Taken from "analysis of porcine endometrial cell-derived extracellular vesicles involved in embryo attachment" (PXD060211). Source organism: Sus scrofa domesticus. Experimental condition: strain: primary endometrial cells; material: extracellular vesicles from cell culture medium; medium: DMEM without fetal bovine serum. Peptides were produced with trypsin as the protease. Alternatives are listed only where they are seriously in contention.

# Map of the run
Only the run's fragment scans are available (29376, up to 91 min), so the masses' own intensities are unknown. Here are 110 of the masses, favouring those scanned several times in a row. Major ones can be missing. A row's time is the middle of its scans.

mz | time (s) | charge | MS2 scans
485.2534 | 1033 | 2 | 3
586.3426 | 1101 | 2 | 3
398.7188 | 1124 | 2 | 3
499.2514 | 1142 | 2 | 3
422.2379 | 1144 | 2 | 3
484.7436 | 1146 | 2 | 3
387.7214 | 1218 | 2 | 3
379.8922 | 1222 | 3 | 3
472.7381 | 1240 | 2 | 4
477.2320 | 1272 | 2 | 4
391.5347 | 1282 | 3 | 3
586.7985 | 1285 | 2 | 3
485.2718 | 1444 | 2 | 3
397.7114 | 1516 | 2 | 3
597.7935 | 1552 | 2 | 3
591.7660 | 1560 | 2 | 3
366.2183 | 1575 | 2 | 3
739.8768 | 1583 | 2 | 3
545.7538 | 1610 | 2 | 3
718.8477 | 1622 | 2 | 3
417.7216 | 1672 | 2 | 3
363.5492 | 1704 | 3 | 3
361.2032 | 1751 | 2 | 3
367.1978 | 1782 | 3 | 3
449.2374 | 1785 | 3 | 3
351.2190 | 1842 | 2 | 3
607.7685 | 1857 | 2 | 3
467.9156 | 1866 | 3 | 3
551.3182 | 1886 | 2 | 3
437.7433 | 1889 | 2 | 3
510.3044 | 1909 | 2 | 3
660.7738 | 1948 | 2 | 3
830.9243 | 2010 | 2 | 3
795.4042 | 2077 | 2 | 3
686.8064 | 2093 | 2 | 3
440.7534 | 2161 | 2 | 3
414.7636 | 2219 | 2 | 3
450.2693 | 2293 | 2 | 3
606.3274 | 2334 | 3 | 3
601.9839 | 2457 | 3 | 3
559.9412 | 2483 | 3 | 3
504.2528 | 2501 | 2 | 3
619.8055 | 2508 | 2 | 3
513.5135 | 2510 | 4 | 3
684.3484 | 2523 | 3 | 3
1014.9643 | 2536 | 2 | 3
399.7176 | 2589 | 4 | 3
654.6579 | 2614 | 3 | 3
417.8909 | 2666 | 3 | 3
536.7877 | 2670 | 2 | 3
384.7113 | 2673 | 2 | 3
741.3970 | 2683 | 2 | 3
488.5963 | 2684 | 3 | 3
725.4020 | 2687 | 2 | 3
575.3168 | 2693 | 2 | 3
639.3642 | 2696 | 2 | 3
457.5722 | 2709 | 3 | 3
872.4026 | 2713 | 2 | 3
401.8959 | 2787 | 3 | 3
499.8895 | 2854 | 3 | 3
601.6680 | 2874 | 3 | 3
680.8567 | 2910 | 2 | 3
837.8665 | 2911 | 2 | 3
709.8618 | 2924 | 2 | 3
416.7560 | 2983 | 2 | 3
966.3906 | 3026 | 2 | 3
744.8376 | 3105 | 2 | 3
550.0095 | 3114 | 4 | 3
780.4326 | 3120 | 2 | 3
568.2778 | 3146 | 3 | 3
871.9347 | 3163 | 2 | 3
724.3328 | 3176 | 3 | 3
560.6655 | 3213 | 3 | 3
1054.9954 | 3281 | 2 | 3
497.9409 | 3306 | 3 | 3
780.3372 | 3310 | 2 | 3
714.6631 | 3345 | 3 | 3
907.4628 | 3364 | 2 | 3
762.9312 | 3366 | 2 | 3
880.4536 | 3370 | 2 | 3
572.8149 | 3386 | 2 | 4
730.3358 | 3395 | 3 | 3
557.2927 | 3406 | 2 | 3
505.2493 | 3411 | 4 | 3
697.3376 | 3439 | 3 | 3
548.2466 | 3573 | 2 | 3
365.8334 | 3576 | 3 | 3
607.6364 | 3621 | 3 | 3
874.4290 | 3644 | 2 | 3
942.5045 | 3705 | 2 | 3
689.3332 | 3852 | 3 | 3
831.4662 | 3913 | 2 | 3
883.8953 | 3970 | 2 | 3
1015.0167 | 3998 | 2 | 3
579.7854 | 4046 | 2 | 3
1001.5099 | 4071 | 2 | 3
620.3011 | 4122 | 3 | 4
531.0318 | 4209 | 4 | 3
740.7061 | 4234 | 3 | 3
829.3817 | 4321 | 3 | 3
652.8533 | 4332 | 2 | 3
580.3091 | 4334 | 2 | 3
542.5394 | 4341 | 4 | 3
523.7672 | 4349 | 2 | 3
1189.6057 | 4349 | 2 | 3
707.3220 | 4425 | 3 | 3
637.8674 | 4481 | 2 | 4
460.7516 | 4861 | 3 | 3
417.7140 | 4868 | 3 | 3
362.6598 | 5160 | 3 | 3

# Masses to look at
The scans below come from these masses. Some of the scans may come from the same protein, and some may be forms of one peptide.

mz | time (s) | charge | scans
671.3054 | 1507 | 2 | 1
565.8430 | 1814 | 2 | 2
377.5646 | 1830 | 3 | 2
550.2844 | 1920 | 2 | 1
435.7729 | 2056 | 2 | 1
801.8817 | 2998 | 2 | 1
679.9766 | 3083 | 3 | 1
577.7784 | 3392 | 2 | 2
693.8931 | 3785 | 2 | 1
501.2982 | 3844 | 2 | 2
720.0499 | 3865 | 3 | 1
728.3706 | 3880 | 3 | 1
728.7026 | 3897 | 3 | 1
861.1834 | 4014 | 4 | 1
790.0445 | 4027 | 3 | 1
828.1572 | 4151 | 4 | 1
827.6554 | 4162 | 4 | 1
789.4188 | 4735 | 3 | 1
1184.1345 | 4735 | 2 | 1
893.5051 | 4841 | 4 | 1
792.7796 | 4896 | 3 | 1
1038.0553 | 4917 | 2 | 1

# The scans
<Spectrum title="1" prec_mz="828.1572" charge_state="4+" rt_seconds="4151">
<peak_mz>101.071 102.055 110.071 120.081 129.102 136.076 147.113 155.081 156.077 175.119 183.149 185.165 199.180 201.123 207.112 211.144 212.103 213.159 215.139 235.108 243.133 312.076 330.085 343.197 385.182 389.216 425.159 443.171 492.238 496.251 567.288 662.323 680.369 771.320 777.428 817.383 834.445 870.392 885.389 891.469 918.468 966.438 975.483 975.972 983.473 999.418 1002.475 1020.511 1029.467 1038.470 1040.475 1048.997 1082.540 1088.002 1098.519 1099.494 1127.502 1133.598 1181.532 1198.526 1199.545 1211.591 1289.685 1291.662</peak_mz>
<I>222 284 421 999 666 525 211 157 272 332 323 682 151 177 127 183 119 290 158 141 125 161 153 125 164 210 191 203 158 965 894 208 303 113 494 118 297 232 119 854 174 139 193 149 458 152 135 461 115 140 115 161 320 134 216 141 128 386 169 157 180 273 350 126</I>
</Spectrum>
Likeliest peptide: IVNNGHSFNVEFDSSQDKGVLEGGPLAGTYR picked at isotope +2
Estimated confidence: 99%
From: Carbonic anhydrase (CA2, A0A8D0JUY7)
Fragment matches: 175.119 y1 | 496.251 y4 | 567.288 y5 | 680.369 y6 | 777.428 y7 | 389.216 y7++ | 834.445 y8 | 891.469 y9 | 1020.511 y10 | 1133.598 y11 | 1289.685 y13 | 975.483 y19++ | 213.159 b2 | 983.473 b9 | 492.238 b9++ | 1082.540 b10 | 1211.591 b11 | 1038.470 b19++ | 1088.002 b20++ | 966.438 b9-NH3 | 1029.467 b19-H2O++ | 185.165 a2 | 155.081 int GP | 183.149 int PL-CO | 207.112 int SF-CO | 211.144 int PL | 212.103 int GGP | 215.139 int LE-CO | 235.108 int SF | 243.133 int LE | 343.197 int LAGT | 385.182 int VNNG | 101.071 imm. Q | 102.055 imm. E | 110.071 imm. H | 120.081 imm. F | 136.076 imm. Y

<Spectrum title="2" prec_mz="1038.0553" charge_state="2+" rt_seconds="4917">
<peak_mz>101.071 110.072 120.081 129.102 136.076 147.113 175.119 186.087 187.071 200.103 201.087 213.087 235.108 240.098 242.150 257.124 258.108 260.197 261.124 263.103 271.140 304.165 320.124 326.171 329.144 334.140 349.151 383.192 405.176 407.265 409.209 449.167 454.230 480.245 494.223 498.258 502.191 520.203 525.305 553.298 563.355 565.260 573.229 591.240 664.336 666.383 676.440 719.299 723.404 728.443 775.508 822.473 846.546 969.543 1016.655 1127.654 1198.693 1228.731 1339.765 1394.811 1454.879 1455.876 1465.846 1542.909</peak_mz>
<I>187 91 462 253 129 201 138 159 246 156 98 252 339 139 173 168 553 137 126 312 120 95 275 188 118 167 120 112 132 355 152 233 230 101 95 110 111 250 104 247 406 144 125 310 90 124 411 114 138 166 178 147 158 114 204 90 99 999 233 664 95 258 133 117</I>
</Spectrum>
Likeliest peptide: DFGEAAQQPDGLAVLGVFLK
Estimated confidence: 90%
From: Carbonic anhydrase (CA2, A0A8D0JUY7)
Fragment matches: 147.113 y1 | 260.197 y2 | 407.265 y3 | 563.355 y5 | 676.440 y6 | 775.508 y7 | 846.546 y8 | 1016.655 y10 | 1228.731 y12 | 263.103 b2 | 320.124 b3 | 449.167 b4 | 520.203 b5 | 591.240 b6 | 719.299 b7 | 129.102 y1-H2O | 1339.765 y13-NH3 | 502.191 b5-H2O | 573.229 b6-H2O | 235.108 a2 | 187.071 int GE | 200.103 int AQ | 201.087 int EA | 213.087 int PD | 240.098 int GEA-H2O | 242.150 int GLA | 257.124 int QQ | 258.108 int GEA | 271.140 int AAQ | 304.165 int GVF | 329.144 int GEAA | 334.140 int FGE | 383.192 int PDGL | 405.176 int FGEA | 454.230 int PDGLA | 553.298 int PDGLAV | 101.071 imm. Q | 120.081 imm. F

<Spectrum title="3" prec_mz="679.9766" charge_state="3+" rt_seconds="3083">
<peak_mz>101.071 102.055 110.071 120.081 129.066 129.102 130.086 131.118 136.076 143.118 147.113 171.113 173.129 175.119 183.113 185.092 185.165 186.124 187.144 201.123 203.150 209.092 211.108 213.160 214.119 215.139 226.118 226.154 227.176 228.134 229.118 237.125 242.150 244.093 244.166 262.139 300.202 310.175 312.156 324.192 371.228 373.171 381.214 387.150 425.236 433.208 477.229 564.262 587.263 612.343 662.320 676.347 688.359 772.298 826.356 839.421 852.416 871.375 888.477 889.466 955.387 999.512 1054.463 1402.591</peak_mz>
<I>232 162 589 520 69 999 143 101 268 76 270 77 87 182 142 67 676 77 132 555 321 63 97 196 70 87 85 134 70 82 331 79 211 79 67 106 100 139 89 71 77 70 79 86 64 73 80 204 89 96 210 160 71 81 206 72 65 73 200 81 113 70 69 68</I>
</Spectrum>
Likeliest peptide: IVNN[+0.9840]GHSFNVEFDSSQDK
Estimated confidence: 70%
Other candidates: IVN[+0.9840]NGHSFNVEFDSSQDK (10%); IVNNGHSFN[+0.9840]VEFDSSQDK (10%)
From: Carbonic anhydrase (CA2, A0A8D0JUY7)
Fragment matches (first sequence): 147.113 y1 | 262.139 y2 | 477.229 y4 | 564.262 y5 | 826.356 y7 | 955.387 y8 | 1054.463 y9 | 1402.591 y12 | 213.160 b2 | 129.102 y1-H2O | 130.086 y1-NH3 | 373.171 y3-NH3 | 310.175 b3-NH3 | 185.165 a2 | 101.071 imm. Q | 102.055 imm. E | 110.071 imm. H | 120.081 imm. F

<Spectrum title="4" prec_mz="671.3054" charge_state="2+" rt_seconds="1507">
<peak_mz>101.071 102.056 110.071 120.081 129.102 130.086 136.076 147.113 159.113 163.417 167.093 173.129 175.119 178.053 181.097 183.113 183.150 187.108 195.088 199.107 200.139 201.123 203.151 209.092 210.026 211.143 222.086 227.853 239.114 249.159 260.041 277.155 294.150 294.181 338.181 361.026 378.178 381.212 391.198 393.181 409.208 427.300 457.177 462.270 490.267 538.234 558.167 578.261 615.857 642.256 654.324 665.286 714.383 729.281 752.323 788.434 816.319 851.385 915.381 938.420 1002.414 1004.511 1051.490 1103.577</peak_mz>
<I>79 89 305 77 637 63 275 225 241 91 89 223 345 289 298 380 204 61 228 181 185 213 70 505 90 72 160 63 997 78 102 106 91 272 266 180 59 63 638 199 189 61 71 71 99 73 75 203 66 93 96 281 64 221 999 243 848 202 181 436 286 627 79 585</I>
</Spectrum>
Likeliest peptide: EPISVSSGQM[+31.9898]M[+15.9949]K
Estimated confidence: 90%
From: Carbonic anhydrase (CA2, A0A8D0JUY7)
Fragment matches: 147.113 y1 | 294.150 y2 | 457.177 y3 | 642.256 y5 | 729.281 y6 | 816.319 y7 | 915.381 y8 | 1002.414 y9 | 129.102 y1-H2O | 130.086 y1-NH3 | 393.181 y3-CH4SO | 578.261 y5-CH4SO | 665.286 y6-CH4SO | 752.323 y7-CH4SO | 851.385 y8-CH4SO | 938.420 y9-CH4SO | 209.092 b2-H2O | 409.208 b4-H2O | 102.056 a1 | 199.107 a2 | 101.071 imm. Q

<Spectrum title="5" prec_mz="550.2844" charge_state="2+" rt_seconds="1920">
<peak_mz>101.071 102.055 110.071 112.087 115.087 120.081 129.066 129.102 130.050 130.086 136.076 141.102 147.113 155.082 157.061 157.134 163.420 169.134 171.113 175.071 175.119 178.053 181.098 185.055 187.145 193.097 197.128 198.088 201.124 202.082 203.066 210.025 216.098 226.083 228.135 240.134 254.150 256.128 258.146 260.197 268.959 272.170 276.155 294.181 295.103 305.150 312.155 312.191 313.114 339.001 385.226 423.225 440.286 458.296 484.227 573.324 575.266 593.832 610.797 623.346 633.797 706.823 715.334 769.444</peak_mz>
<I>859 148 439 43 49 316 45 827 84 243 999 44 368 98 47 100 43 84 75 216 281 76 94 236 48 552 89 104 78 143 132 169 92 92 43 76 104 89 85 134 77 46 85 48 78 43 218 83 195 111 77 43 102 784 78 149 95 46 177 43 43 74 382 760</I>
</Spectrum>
Likeliest peptide: DSQPVDPTLK
Estimated confidence: 99%
From: glutathione transferase (LOC100153094, A0A4X1V1P3)
Fragment matches: 147.113 y1 | 260.197 y2 | 458.296 y4 | 573.324 y5 | 769.444 y7 | 385.226 y7++ | 203.066 b2 | 129.102 y1-H2O | 130.086 y1-NH3 | 440.286 y4-H2O | 185.055 b2-H2O | 313.114 b3-H2O | 175.071 a2 | 294.181 int PTL-H2O | 312.155 int PVD | 312.191 int PTL | 101.071 imm. Q

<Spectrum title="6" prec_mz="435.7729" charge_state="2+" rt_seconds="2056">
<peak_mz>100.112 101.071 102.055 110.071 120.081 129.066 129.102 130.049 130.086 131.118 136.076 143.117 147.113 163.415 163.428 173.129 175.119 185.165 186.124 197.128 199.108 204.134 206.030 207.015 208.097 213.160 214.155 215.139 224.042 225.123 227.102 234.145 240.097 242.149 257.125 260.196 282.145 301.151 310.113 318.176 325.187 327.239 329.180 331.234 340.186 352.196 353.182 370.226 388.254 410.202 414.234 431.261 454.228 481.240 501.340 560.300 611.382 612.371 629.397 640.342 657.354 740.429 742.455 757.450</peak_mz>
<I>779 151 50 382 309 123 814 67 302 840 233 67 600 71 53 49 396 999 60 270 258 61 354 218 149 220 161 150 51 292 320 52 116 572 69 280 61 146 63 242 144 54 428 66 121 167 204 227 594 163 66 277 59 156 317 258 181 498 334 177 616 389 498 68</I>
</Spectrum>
Likeliest peptide: LQQIGALK
Estimated confidence: 99%
From: Glutaredoxin-1 (GLRX, P12309)
Fragment matches: 147.113 y1 | 260.196 y2 | 331.234 y3 | 388.254 y4 | 501.340 y5 | 629.397 y6 | 757.450 y7 | 242.149 b2 | 129.102 y1-H2O | 130.086 y1-NH3 | 612.371 y6-NH3 | 740.429 y7-NH3 | 225.123 b2-NH3 | 352.196 b3-H2O | 353.182 b3-NH3 | 214.155 a2 | 101.071 imm. Q

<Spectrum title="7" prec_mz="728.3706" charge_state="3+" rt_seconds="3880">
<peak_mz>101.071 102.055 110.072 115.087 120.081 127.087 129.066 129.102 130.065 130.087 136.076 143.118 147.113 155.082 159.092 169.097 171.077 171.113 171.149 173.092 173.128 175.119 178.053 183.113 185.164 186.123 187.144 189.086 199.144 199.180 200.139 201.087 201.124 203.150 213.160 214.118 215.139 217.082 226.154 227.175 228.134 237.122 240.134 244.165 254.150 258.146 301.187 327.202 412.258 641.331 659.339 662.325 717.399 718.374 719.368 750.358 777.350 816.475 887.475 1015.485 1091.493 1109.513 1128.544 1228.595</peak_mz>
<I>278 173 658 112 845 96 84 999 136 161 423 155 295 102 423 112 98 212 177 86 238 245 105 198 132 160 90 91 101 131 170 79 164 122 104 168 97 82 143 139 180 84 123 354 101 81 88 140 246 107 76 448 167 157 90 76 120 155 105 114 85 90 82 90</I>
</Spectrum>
Likeliest peptide: GTAHPGEVTATSWAVSAFPAPK picked at isotope +1
Estimated confidence: 70%
Other candidates: something unlisted (30%)
From: Transmembrane protein 132A isoform a (A0A480VYJ6), if the peptide is right
Fragment matches: 147.113 y1 | 244.165 y2 | 412.258 y4 | 717.399 y7 | 816.475 y8 | 1109.513 b12 | 129.102 y1-H2O | 130.087 y1-NH3 | 226.154 y2-H2O | 1091.493 b12-H2O | 240.134 int AVS-H2O | 258.146 int AVS | 102.055 imm. E | 110.072 imm. H | 120.081 imm. F | 159.092 imm. W

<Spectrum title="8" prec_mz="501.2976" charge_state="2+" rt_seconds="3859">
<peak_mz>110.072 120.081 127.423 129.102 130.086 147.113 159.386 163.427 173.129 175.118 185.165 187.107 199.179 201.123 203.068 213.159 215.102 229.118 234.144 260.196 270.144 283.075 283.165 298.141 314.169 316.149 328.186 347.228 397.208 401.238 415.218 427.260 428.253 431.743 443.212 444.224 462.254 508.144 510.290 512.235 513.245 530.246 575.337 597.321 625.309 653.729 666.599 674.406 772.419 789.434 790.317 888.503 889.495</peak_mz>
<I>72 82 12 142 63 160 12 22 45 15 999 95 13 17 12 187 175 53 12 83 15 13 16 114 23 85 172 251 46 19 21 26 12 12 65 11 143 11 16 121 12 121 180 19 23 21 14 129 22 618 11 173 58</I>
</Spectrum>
Likeliest peptide: IVDVLDSIK
Estimated confidence: 99%
From: Carbonic anhydrase (CA2, A0A8D0JUY7)
Fragment matches: 147.113 y1 | 260.196 y2 | 347.228 y3 | 462.254 y4 | 575.337 y5 | 674.406 y6 | 789.434 y7 | 888.503 y8 | 213.159 b2 | 328.186 b3 | 129.102 y1-H2O | 130.086 y1-NH3 | 185.165 a2 | 173.129 int SI-CO | 187.107 int VD-CO | 201.123 int SI | 203.068 int DS | 215.102 int VD | 229.118 int LD | 298.141 int LDS-H2O | 314.169 int VDV | 316.149 int LDS | 415.218 int VLDS | 443.212 int DVLD

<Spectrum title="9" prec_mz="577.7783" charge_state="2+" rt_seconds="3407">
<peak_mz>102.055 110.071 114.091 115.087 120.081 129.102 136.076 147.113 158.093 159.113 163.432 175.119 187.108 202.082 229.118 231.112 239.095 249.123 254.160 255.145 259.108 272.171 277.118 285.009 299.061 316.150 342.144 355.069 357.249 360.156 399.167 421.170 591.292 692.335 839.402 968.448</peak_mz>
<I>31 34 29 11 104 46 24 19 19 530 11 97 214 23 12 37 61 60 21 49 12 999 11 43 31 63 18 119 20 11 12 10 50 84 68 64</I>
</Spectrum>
Likeliest peptide: SVEFTGFDPR
Estimated confidence: 99%
From: Carbonic anhydrase (CA2, A0A8D0JUY7)
Fragment matches: 175.119 y1 | 272.171 y2 | 591.292 y5 | 692.335 y6 | 839.402 y7 | 968.448 y8 | 187.108 b2 | 316.150 b3 | 158.093 y1-NH3 | 254.160 y2-H2O | 255.145 y2-NH3 | 159.113 a2 | 229.118 int VE | 231.112 int FT-H2O | 249.123 int FT | 259.108 int EF-H2O | 277.118 int EF | 360.156 int FDP | 421.170 int TGFD | 102.055 imm. E | 120.081 imm. F

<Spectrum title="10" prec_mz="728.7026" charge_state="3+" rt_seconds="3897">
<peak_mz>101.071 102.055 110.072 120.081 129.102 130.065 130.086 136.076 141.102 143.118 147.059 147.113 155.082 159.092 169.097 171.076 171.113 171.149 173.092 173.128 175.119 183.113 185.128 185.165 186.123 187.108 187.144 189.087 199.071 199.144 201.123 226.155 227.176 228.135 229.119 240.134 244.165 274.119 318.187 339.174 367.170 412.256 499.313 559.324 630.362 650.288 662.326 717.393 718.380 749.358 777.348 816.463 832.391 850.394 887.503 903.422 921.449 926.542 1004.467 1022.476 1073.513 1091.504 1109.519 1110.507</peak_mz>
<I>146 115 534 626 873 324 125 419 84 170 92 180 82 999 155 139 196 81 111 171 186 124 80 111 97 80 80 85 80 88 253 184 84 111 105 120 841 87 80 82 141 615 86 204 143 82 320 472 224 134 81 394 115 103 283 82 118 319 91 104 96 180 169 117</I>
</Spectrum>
Likeliest peptide: GTAHPGEVTATSWAVSAFPAPK picked at isotope +2
Estimated confidence: 99%
From: Transmembrane protein 132A isoform a (A0A480VYJ6)
Fragment matches: 147.113 y1 | 244.165 y2 | 412.256 y4 | 559.324 y5 | 630.362 y6 | 717.393 y7 | 816.463 y8 | 887.503 y9 | 367.170 b4 | 650.288 b7 | 749.358 b8 | 921.449 b10 | 1109.519 b12 | 129.102 y1-H2O | 130.086 y1-NH3 | 226.155 y2-H2O | 832.391 b9-H2O | 903.422 b10-H2O | 1091.504 b12-H2O | 141.102 int PA-CO | 143.118 int AV-CO | 155.082 int PG | 169.097 int PA | 171.076 int TS-H2O | 171.113 int AV | 173.092 int TA | 173.128 int VT-CO | 183.113 int VT-H2O | 187.108 int VS | 189.087 int TS | 201.123 int VT | 229.119 int EV | 274.119 int SW | 102.055 imm. E | 110.072 imm. H | 120.081 imm. F | 159.092 imm. W

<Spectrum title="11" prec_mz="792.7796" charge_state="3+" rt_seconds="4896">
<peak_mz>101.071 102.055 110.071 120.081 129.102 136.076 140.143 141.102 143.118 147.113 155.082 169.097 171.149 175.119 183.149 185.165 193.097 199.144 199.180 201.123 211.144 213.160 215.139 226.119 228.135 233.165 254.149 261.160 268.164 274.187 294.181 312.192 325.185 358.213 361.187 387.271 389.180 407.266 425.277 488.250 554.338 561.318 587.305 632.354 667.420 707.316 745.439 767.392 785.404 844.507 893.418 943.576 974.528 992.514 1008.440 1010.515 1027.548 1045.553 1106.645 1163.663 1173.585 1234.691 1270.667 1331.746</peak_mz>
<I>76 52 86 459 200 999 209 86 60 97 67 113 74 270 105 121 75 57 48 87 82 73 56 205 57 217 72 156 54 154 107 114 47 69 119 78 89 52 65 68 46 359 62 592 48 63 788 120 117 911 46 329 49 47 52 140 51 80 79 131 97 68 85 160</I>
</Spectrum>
Likeliest peptide: IFPLTLGSSEPAGYVVIAC[+71.0371]LVR
Estimated confidence: 90%
From: IgM (A0A480QMR6)
Fragment matches: 175.119 y1 | 274.187 y2 | 387.271 y3 | 561.318 y4 | 632.354 y5 | 745.439 y6 | 844.507 y7 | 943.576 y8 | 1106.645 y9 | 1163.663 y10 | 1234.691 y11 | 1331.746 y12 | 261.160 b2 | 358.213 b3 | 1045.553 b10 | 1270.667 b13 | 554.338 b5-H2O | 667.420 b6-H2O | 1027.548 b10-H2O | 233.165 a2 | 141.102 int PA-CO | 169.097 int PA | 171.149 int VV-CO | 183.149 int PL-CO | 185.165 int VI-CO | 199.144 int VV | 211.144 int PL | 213.160 int VI | 215.139 int LT | 226.119 int PAG | 294.181 int PLT-H2O | 312.192 int PLT | 389.180 int PAGY | 425.277 int PLTL | 488.250 int PAGYV | 102.055 imm. E | 120.081 imm. F | 136.076 imm. Y

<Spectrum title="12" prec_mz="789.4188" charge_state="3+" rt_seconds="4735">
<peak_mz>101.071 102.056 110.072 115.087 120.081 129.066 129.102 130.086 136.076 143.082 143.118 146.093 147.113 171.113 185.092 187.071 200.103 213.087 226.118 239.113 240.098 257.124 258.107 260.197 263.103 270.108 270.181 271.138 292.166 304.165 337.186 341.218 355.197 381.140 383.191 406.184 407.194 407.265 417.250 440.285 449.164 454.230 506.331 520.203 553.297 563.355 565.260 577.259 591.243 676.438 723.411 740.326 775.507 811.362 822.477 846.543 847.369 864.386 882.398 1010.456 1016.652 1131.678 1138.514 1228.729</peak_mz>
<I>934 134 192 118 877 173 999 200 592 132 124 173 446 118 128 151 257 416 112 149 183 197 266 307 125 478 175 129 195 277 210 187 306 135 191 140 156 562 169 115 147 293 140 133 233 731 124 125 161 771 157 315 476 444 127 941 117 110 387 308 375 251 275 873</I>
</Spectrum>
Compared with scan 2, the neutral mass is about 291.14 Da heavier. The peaks in common include scan 2's y2, y3, y5, y6, y7, y8, y10 and y12. Shifted by that mass: scan 2's b6 to 882.398 (b8 here), b7 to 1010.456 (b9 here).
Likeliest peptide: YKDFGEAAQQPDGLAVLGVFLK
Estimated confidence: 99%
From: Carbonic anhydrase (CA2, A0A8D0JUY7)
Fragment matches: 147.113 y1 | 260.197 y2 | 407.265 y3 | 506.331 y4 | 563.355 y5 | 676.438 y6 | 775.507 y7 | 846.543 y8 | 1016.652 y10 | 1131.678 y11 | 1228.729 y12 | 292.166 b2 | 407.194 b3 | 740.326 b6 | 811.362 b7 | 406.184 b7++ | 882.398 b8 | 1010.456 b9 | 1138.514 b10 | 129.102 y1-H2O | 130.086 y1-NH3 | 864.386 b8-H2O | 115.087 int AA-CO | 143.082 int AA | 143.118 int GL-CO | 171.113 int GL | 185.092 int PD-CO | 187.071 int GE | 200.103 int AQ | 213.087 int PD | 226.118 int QP | 240.098 int GEA-H2O | 257.124 int QQ | 258.107 int GEA | 263.103 int DF | 270.108 int PDG | 270.181 int VLG | 271.138 int AAQ | 304.165 int GVF | 341.218 int GLAV | 383.191 int PDGL | 417.250 int LGVF | 449.164 int DFGE | 454.230 int PDGLA | 553.297 int PDGLAV | 101.071 imm. Q | 102.056 imm. E | 120.081 imm. F | 136.076 imm. Y

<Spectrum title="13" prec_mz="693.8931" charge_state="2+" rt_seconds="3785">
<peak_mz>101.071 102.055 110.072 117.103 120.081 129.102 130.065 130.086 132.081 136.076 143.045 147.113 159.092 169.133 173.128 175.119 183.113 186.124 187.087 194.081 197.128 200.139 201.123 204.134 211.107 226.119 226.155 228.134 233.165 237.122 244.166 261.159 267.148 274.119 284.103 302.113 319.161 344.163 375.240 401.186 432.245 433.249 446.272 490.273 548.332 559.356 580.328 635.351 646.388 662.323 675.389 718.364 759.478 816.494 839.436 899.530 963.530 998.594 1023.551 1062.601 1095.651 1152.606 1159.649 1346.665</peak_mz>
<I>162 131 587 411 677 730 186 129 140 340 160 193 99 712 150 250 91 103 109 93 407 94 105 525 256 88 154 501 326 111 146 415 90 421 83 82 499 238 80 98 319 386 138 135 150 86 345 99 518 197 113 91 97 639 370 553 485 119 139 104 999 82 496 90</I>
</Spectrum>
Likeliest peptide: VQPVM[+15.9949]GISLALSR
Estimated confidence: 99%
From: Transmembrane protein 132A isoform a (A0A480VYJ6)
Fragment matches: 175.119 y1 | 375.240 y3 | 446.272 y4 | 559.356 y5 | 646.388 y6 | 759.478 y7 | 816.494 y8 | 963.530 y9 | 1062.601 y10 | 1159.649 y11 | 580.328 y11++ | 228.134 b2 | 899.530 y9-CH4SO | 998.594 y10-CH4SO | 1095.651 y11-CH4SO | 548.332 y11-CH4SO++ | 635.351 y12-H2O++ | 211.107 b2-NH3 | 200.139 a2 | 344.163 int PVM[+15.9949] | 401.186 int PVM[+15.9949]G | 101.071 imm. Q

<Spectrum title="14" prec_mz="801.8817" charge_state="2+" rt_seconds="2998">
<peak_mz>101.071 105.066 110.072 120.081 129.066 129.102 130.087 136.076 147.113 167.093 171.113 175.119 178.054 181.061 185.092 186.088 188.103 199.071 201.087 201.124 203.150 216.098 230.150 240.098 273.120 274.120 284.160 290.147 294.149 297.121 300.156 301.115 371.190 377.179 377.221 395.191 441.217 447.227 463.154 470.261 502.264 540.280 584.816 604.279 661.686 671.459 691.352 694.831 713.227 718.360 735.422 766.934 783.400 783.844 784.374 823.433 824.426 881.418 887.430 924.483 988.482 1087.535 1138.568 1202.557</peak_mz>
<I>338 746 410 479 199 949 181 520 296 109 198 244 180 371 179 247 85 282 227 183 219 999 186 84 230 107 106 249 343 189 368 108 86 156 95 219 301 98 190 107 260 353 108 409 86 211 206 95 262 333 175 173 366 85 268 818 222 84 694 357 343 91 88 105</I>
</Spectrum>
Likeliest peptide: SQGQDVTPSVYFM[+15.9949]K
Estimated confidence: 90%
From: Ubiquitin carboxyl-terminal hydrolase isozyme L3 (UCHL3, Q06AB3)
Fragment matches: 147.113 y1 | 294.149 y2 | 441.217 y3 | 604.279 y4 | 887.430 y7 | 988.482 y8 | 1087.535 y9 | 216.098 b2 | 273.120 b3 | 129.102 y1-H2O | 130.087 y1-NH3 | 230.150 y2-CH4SO | 377.221 y3-CH4SO | 540.280 y4-CH4SO | 823.433 y7-CH4SO | 924.483 y8-CH4SO | 199.071 b2-NH3 | 188.103 a2 | 284.160 int PSV | 301.115 int GQD | 447.227 int PSVY | 101.071 imm. Q | 120.081 imm. F | 136.076 imm. Y

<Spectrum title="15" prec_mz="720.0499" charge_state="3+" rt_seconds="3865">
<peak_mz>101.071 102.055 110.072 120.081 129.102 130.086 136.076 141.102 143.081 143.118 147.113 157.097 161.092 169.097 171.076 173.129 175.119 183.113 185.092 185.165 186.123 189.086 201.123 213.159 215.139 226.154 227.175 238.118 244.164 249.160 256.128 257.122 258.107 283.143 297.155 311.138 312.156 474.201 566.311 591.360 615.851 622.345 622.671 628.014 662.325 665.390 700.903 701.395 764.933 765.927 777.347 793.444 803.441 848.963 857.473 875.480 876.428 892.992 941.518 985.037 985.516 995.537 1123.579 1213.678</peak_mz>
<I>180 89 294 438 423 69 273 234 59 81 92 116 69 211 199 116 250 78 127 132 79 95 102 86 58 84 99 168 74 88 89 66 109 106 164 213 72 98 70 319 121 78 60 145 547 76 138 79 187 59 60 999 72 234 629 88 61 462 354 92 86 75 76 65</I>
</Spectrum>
Likeliest peptide: TSSPAQGGAAVSALRPDLGFVR picked at isotope +1
Estimated confidence: 99%
From: Plasmolipin (PLLP, A0A8D1U654)
Fragment matches: 175.119 y1 | 591.360 y5 | 803.441 y7 | 615.851 y11++ | 665.390 y12++ | 700.903 y13++ | 764.933 y15++ | 793.444 y16++ | 857.473 y17++ | 892.992 y18++ | 941.518 y19++ | 628.014 y19+++ | 985.037 y20++ | 189.086 b2 | 1213.678 y11-NH3 | 848.963 y17-NH3++ | 171.076 b2-H2O | 258.107 b3-H2O | 161.092 a2 | 141.102 int PA-CO | 143.081 int AA | 157.097 int SP-CO | 169.097 int PA | 185.092 int SP | 238.118 int SPA-H2O | 256.128 int SPA | 257.122 int AQG | 297.155 int PAQ | 101.071 imm. Q | 120.081 imm. F

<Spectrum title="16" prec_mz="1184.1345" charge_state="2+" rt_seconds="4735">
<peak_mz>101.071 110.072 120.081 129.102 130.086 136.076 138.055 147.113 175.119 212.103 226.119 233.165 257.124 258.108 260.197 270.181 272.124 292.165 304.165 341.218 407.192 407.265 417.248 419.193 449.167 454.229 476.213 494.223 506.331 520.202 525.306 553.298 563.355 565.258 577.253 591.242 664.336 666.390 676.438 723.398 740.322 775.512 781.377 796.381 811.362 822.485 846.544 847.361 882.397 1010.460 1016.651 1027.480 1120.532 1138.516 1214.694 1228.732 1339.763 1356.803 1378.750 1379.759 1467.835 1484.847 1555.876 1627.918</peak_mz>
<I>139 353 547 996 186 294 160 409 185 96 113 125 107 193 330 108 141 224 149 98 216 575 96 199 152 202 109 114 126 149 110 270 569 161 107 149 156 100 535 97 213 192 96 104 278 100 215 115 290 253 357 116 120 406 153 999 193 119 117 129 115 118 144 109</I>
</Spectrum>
Likeliest peptide: YKDFGEAAQQPDGLAVLGVFLK picked at isotope +1
Estimated confidence: 90%
From: Carbonic anhydrase (CA2, A0A8D0JUY7)
Fragment matches: 147.113 y1 | 260.197 y2 | 407.265 y3 | 506.331 y4 | 563.355 y5 | 676.438 y6 | 775.512 y7 | 846.544 y8 | 1016.651 y10 | 1228.732 y12 | 1484.847 y14 | 1555.876 y15 | 292.165 b2 | 407.192 b3 | 740.322 b6 | 811.362 b7 | 882.397 b8 | 1010.460 b9 | 1138.516 b10 | 796.381 b15++ | 129.102 y1-H2O | 130.086 y1-NH3 | 1339.763 y13-NH3 | 226.119 int QP | 257.124 int QQ | 258.108 int GEA | 270.181 int VLG | 272.124 int EAA | 304.165 int GVF | 341.218 int GLAV | 417.248 int LGVF | 449.167 int DFGE | 454.229 int PDGLA | 553.298 int PDGLAV | 101.071 imm. Q | 120.081 imm. F | 136.076 imm. Y

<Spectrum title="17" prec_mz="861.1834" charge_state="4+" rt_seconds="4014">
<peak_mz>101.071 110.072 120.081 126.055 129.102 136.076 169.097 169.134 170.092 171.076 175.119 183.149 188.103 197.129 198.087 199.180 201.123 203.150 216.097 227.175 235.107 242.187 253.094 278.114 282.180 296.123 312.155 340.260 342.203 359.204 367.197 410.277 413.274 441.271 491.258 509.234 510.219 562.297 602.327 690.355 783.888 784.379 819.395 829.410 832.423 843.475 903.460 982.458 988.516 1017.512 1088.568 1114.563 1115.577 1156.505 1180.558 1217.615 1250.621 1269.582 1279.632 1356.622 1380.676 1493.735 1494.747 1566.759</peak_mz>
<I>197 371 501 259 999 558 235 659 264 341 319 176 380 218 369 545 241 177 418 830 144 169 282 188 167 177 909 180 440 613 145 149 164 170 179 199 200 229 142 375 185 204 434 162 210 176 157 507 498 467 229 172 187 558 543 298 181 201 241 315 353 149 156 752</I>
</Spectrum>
Likeliest peptide: QSPVDINTSTAVHDPALKPLSLC[+71.0371]YEQATSQR picked at isotope +1
Estimated confidence: 80%
Other candidates: QSPVDIN[+0.9840]TSTAVHDPALKPLSLC[+71.0371]YEQATSQR (10%)
The extra dalton could be deamidation or an isotope peak.
From: Carbonic anhydrase (CA2, A0A8D0JUY7)
Fragment matches (first sequence): 175.119 y1 | 491.258 y4 | 562.297 y5 | 690.355 y6 | 819.395 y7 | 982.458 y8 | 1156.505 y9 | 1269.582 y10 | 1356.622 y11 | 1566.759 y13 | 783.888 y13++ | 988.516 y17++ | 1114.563 y19++ | 216.097 b2 | 198.087 b2-H2O | 296.123 b3-NH3 | 509.234 b5-H2O | 510.219 b5-NH3 | 101.071 a1 | 188.103 a2 | 282.180 int PAL | 312.155 int PVD | 410.277 int PALK | 110.072 imm. H | 136.076 imm. Y

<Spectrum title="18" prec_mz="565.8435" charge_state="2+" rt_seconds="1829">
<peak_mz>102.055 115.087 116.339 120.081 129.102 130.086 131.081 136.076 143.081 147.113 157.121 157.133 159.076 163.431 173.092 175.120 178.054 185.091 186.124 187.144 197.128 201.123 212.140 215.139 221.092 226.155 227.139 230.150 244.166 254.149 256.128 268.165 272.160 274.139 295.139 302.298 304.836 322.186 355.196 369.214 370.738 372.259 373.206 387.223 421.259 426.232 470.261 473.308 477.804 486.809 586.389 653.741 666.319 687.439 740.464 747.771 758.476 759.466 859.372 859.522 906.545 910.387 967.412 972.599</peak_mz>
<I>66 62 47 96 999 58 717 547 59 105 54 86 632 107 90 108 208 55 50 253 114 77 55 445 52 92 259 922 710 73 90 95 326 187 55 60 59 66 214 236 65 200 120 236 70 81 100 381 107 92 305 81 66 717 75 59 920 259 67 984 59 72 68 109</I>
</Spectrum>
Likeliest peptide: SALTATITKPK
Estimated confidence: 99%
From: IgM (A0A480QMR6)
Fragment matches: 147.113 y1 | 244.166 y2 | 372.259 y3 | 473.308 y4 | 586.389 y5 | 687.439 y6 | 758.476 y7 | 859.522 y8 | 972.599 y9 | 486.809 y9++ | 159.076 b2 | 272.160 b3 | 373.206 b4 | 129.102 y1-H2O | 130.086 y1-NH3 | 226.155 y2-H2O | 227.139 y2-NH3 | 740.464 y7-H2O | 370.738 y7-H2O++ | 421.259 y8-H2O++ | 477.804 y9-H2O++ | 254.149 b3-H2O | 355.196 b4-H2O | 426.232 b5-H2O | 131.081 a2 | 173.092 int TA | 187.144 int LT-CO | 197.128 int LT-H2O | 212.140 int TK-H2O | 215.139 int LT | 230.150 int TK | 256.128 int TAT-H2O | 274.139 int TAT | 387.223 int LTAT

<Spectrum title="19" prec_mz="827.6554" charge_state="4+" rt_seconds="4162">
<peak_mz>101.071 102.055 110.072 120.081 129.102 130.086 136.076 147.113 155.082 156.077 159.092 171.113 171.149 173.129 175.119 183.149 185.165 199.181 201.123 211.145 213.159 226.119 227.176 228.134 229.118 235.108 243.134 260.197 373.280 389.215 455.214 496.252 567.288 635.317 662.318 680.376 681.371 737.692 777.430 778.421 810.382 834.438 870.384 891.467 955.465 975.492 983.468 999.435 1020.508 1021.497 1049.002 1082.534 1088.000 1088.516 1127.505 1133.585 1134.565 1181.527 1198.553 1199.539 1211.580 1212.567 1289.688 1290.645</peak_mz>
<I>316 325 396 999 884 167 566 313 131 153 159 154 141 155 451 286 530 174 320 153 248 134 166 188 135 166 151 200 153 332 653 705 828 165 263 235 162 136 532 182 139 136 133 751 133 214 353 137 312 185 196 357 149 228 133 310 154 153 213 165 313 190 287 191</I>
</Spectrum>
Likeliest peptide: IVNNGHSFNVEFDSSQDKGVLEGGPLAGTYR
Estimated confidence: 99%
From: Carbonic anhydrase (CA2, A0A8D0JUY7)
Fragment matches: 175.119 y1 | 496.252 y4 | 567.288 y5 | 680.376 y6 | 777.430 y7 | 389.215 y7++ | 834.438 y8 | 891.467 y9 | 1020.508 y10 | 1133.585 y11 | 1289.688 y13 | 975.492 y19++ | 1049.002 y20++ | 213.159 b2 | 635.317 b6 | 983.468 b9 | 1082.534 b10 | 1211.580 b11 | 1088.000 b20++ | 185.165 a2 | 155.082 int GP | 183.149 int PL-CO | 201.123 int VE-CO | 211.145 int PL | 229.118 int VE | 235.108 int SF | 243.134 int LE | 101.071 imm. Q | 102.055 imm. E | 110.072 imm. H | 120.081 imm. F | 136.076 imm. Y

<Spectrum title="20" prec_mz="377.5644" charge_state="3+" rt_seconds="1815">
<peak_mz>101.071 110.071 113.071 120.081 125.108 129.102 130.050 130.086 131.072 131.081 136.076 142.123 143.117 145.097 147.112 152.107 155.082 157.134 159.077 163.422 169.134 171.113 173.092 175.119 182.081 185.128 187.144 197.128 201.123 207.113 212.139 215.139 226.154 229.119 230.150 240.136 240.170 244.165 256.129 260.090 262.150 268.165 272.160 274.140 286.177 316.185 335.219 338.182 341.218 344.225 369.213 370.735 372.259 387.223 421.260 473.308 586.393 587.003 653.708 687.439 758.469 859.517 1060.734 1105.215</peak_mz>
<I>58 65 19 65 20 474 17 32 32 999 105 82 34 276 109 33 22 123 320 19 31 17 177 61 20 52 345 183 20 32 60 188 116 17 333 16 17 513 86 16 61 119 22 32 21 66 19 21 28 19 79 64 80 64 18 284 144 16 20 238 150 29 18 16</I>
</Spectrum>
The same neutral mass as scan 18, at another charge and at about the same time. Recurring here: that scan's y1, y2, y3, y4, y5, y6, y7 and y8.
Likeliest peptide: SALTATITKPK
Estimated confidence: 99%
From: IgM (A0A480QMR6)
Fragment matches: 147.112 y1 | 244.165 y2 | 372.259 y3 | 473.308 y4 | 586.393 y5 | 687.439 y6 | 344.225 y6++ | 758.469 y7 | 859.517 y8 | 159.077 b2 | 272.160 b3 | 129.102 y1-H2O | 130.086 y1-NH3 | 226.154 y2-H2O | 335.219 y6-H2O++ | 370.735 y7-H2O++ | 421.260 y8-H2O++ | 131.081 a2 | 145.097 int TA-CO | 155.082 int TA-H2O | 157.134 int AL-CO | 173.092 int TA | 185.128 int AL | 187.144 int LT-CO | 197.128 int LT-H2O | 212.139 int TK-H2O | 215.139 int LT | 230.150 int TK | 256.129 int TAT-H2O | 268.165 int ALT-H2O | 274.140 int TAT | 286.177 int ALT | 316.185 int TIT | 387.223 int LTAT

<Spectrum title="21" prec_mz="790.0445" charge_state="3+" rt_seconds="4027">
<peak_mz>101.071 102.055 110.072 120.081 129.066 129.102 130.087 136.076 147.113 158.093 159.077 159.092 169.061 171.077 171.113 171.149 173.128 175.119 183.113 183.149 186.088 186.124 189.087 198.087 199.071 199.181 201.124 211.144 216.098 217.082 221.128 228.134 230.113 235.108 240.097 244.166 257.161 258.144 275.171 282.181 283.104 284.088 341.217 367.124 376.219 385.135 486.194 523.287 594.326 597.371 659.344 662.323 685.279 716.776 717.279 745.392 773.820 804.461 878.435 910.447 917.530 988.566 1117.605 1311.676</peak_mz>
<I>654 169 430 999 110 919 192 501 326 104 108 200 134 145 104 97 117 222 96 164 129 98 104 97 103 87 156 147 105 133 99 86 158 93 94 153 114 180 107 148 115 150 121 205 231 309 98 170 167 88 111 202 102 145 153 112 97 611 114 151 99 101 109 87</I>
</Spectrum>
Likeliest peptide: QGDTFSC[+71.0371]M[+15.9949]VGHEALPLAFTQK picked at isotope +1
Estimated confidence: 85%
Other candidates: something unlisted (15%)
From: IgM (A0A480QMR6)
Fragment matches: 147.113 y1 | 275.171 y2 | 376.219 y3 | 523.287 y4 | 594.326 y5 | 804.461 y7 | 186.088 b2 | 129.102 y1-H2O | 130.087 y1-NH3 | 257.161 y2-H2O | 258.144 y2-NH3 | 169.061 b2-NH3 | 283.104 b3-H2O | 284.088 b3-NH3 | 385.135 b4-NH3 | 716.776 b13-H2O++ | 717.279 b13-NH3++ | 773.820 b14-NH3++ | 101.071 a1 | 158.093 a2 | 183.149 int LP-CO | 189.087 int DT-CO | 199.071 int DT-H2O | 211.144 int LP | 217.082 int DT | 230.113 int TQ | 235.108 int FS | 282.181 int ALP | 102.055 imm. E | 110.072 imm. H | 120.081 imm. F

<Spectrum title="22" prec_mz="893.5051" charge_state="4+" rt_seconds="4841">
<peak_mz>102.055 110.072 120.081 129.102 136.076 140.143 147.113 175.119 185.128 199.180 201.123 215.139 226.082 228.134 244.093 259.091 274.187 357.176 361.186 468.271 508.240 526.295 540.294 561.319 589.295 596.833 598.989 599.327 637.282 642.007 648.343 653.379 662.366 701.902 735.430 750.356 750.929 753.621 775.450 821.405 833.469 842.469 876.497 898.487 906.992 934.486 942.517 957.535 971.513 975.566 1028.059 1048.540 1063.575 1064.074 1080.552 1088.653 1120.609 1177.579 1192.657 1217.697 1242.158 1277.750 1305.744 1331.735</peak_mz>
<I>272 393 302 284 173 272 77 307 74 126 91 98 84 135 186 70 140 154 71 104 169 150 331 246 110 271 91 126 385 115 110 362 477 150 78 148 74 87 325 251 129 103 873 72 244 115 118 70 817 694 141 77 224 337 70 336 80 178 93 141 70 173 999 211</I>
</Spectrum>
Likeliest peptide: VNTFRPQVHLLPPPSEELALNELVTLTC[+71.0371]LVR picked at isotope +1
Estimated confidence: 85%
Other candidates: something unlisted (15%)
From: IgM (A0A480QMR6)
Fragment matches: 175.119 y1 | 274.187 y2 | 561.319 y4 | 662.366 y5 | 775.450 y6 | 876.497 y7 | 975.566 y8 | 1088.653 y9 | 1217.697 y10 | 1331.735 y11 | 942.517 b8 | 540.294 b9++ | 1192.657 b10 | 596.833 b10++ | 1305.744 b11 | 653.379 b11++ | 701.902 b12++ | 468.271 b12+++ | 842.469 b15++ | 906.992 b16++ | 971.513 b17++ | 1028.059 b18++ | 1063.575 b19++ | 833.469 b15-H2O++ | 898.487 b16-NH3++ | 1277.750 a11 | 185.128 int LA | 201.123 int VT | 215.139 int TL | 226.082 int NE-H2O | 228.134 int QV | 244.093 int NE | 259.091 int EE | 357.176 int LNE | 508.240 int PPPSE | 637.282 int PPPSEE | 102.055 imm. E | 110.072 imm. H | 120.081 imm. F | 1064.074 b19++ isotope

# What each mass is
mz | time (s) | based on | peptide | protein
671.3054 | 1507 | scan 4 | EPISVSSGQM[+31.9898]M[+15.9949]K | CA2
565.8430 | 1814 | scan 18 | SALTATITKPK | IgM (A0A480QMR6)
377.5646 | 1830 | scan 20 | SALTATITKPK | IgM (A0A480QMR6)
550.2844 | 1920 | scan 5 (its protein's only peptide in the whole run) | DSQPVDPTLK | glutathione transferase (A0A4X1V1P3) (rests on one peptide)
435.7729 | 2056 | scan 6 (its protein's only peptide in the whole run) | LQQIGALK | GLRX (rests on one peptide)
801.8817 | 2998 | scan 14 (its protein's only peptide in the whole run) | SQGQDVTPSVYFM[+15.9949]K | UCHL3 (rests on one peptide)
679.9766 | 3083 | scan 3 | IVNN[+0.9840]GHSFNVEFDSSQDK (uncertain) | CA2
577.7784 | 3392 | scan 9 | SVEFTGFDPR | CA2
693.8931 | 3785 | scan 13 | VQPVM[+15.9949]GISLALSR | Transmembrane protein 132A isoform a (A0A480VYJ6)
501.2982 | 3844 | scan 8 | IVDVLDSIK | CA2
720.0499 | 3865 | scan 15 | TSSPAQGGAAVSALRPDLGFVR picked at isotope +1 | PLLP
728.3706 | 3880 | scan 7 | GTAHPGEVTATSWAVSAFPAPK picked at isotope +1 (uncertain) | Transmembrane protein 132A isoform a (A0A480VYJ6), if the peptide is right
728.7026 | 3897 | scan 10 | GTAHPGEVTATSWAVSAFPAPK picked at isotope +2 | Transmembrane protein 132A isoform a (A0A480VYJ6)
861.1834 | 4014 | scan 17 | QSPVDINTSTAVHDPALKPLSLC[+71.0371]YEQATSQR picked at isotope +1 (uncertain) | CA2
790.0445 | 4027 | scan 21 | QGDTFSC[+71.0371]M[+15.9949]VGHEALPLAFTQK picked at isotope +1 | IgM (A0A480QMR6)
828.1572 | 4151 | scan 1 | IVNNGHSFNVEFDSSQDKGVLEGGPLAGTYR picked at isotope +2 | CA2
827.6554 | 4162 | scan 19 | IVNNGHSFNVEFDSSQDKGVLEGGPLAGTYR | CA2
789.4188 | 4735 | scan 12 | YKDFGEAAQQPDGLAVLGVFLK | CA2
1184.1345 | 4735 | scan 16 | YKDFGEAAQQPDGLAVLGVFLK picked at isotope +1 | CA2
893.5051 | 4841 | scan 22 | VNTFRPQVHLLPPPSEELALNELVTLTC[+71.0371]LVR picked at isotope +1 | IgM (A0A480QMR6)
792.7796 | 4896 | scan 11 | IFPLTLGSSEPAGYVVIAC[+71.0371]LVR | IgM (A0A480QMR6)
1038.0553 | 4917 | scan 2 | DFGEAAQQPDGLAVLGVFLK | CA2

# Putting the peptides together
- Scans 1, 2, 3, 4, 8, 9, 12, 16, 17 and 19: 8 peptides of Carbonic anhydrase (CA2, A0A8D0JUY7). These scans cover residues 73-134, 172-193, 204-212, 217-226 and 258-269 of its 305 residues.
- Scans 10 and 13: 2 peptides of Transmembrane protein 132A isoform a (A0A480VYJ6). These scans cover residues 642-676 of its 1024 residues. Scan 7 may belong here too.
- Scans 11, 18, 20, 21 and 22: 4 peptides of IgM (A0A480QMR6). These scans cover residues 47-68, 240-281 and 335-355 of its 381 residues.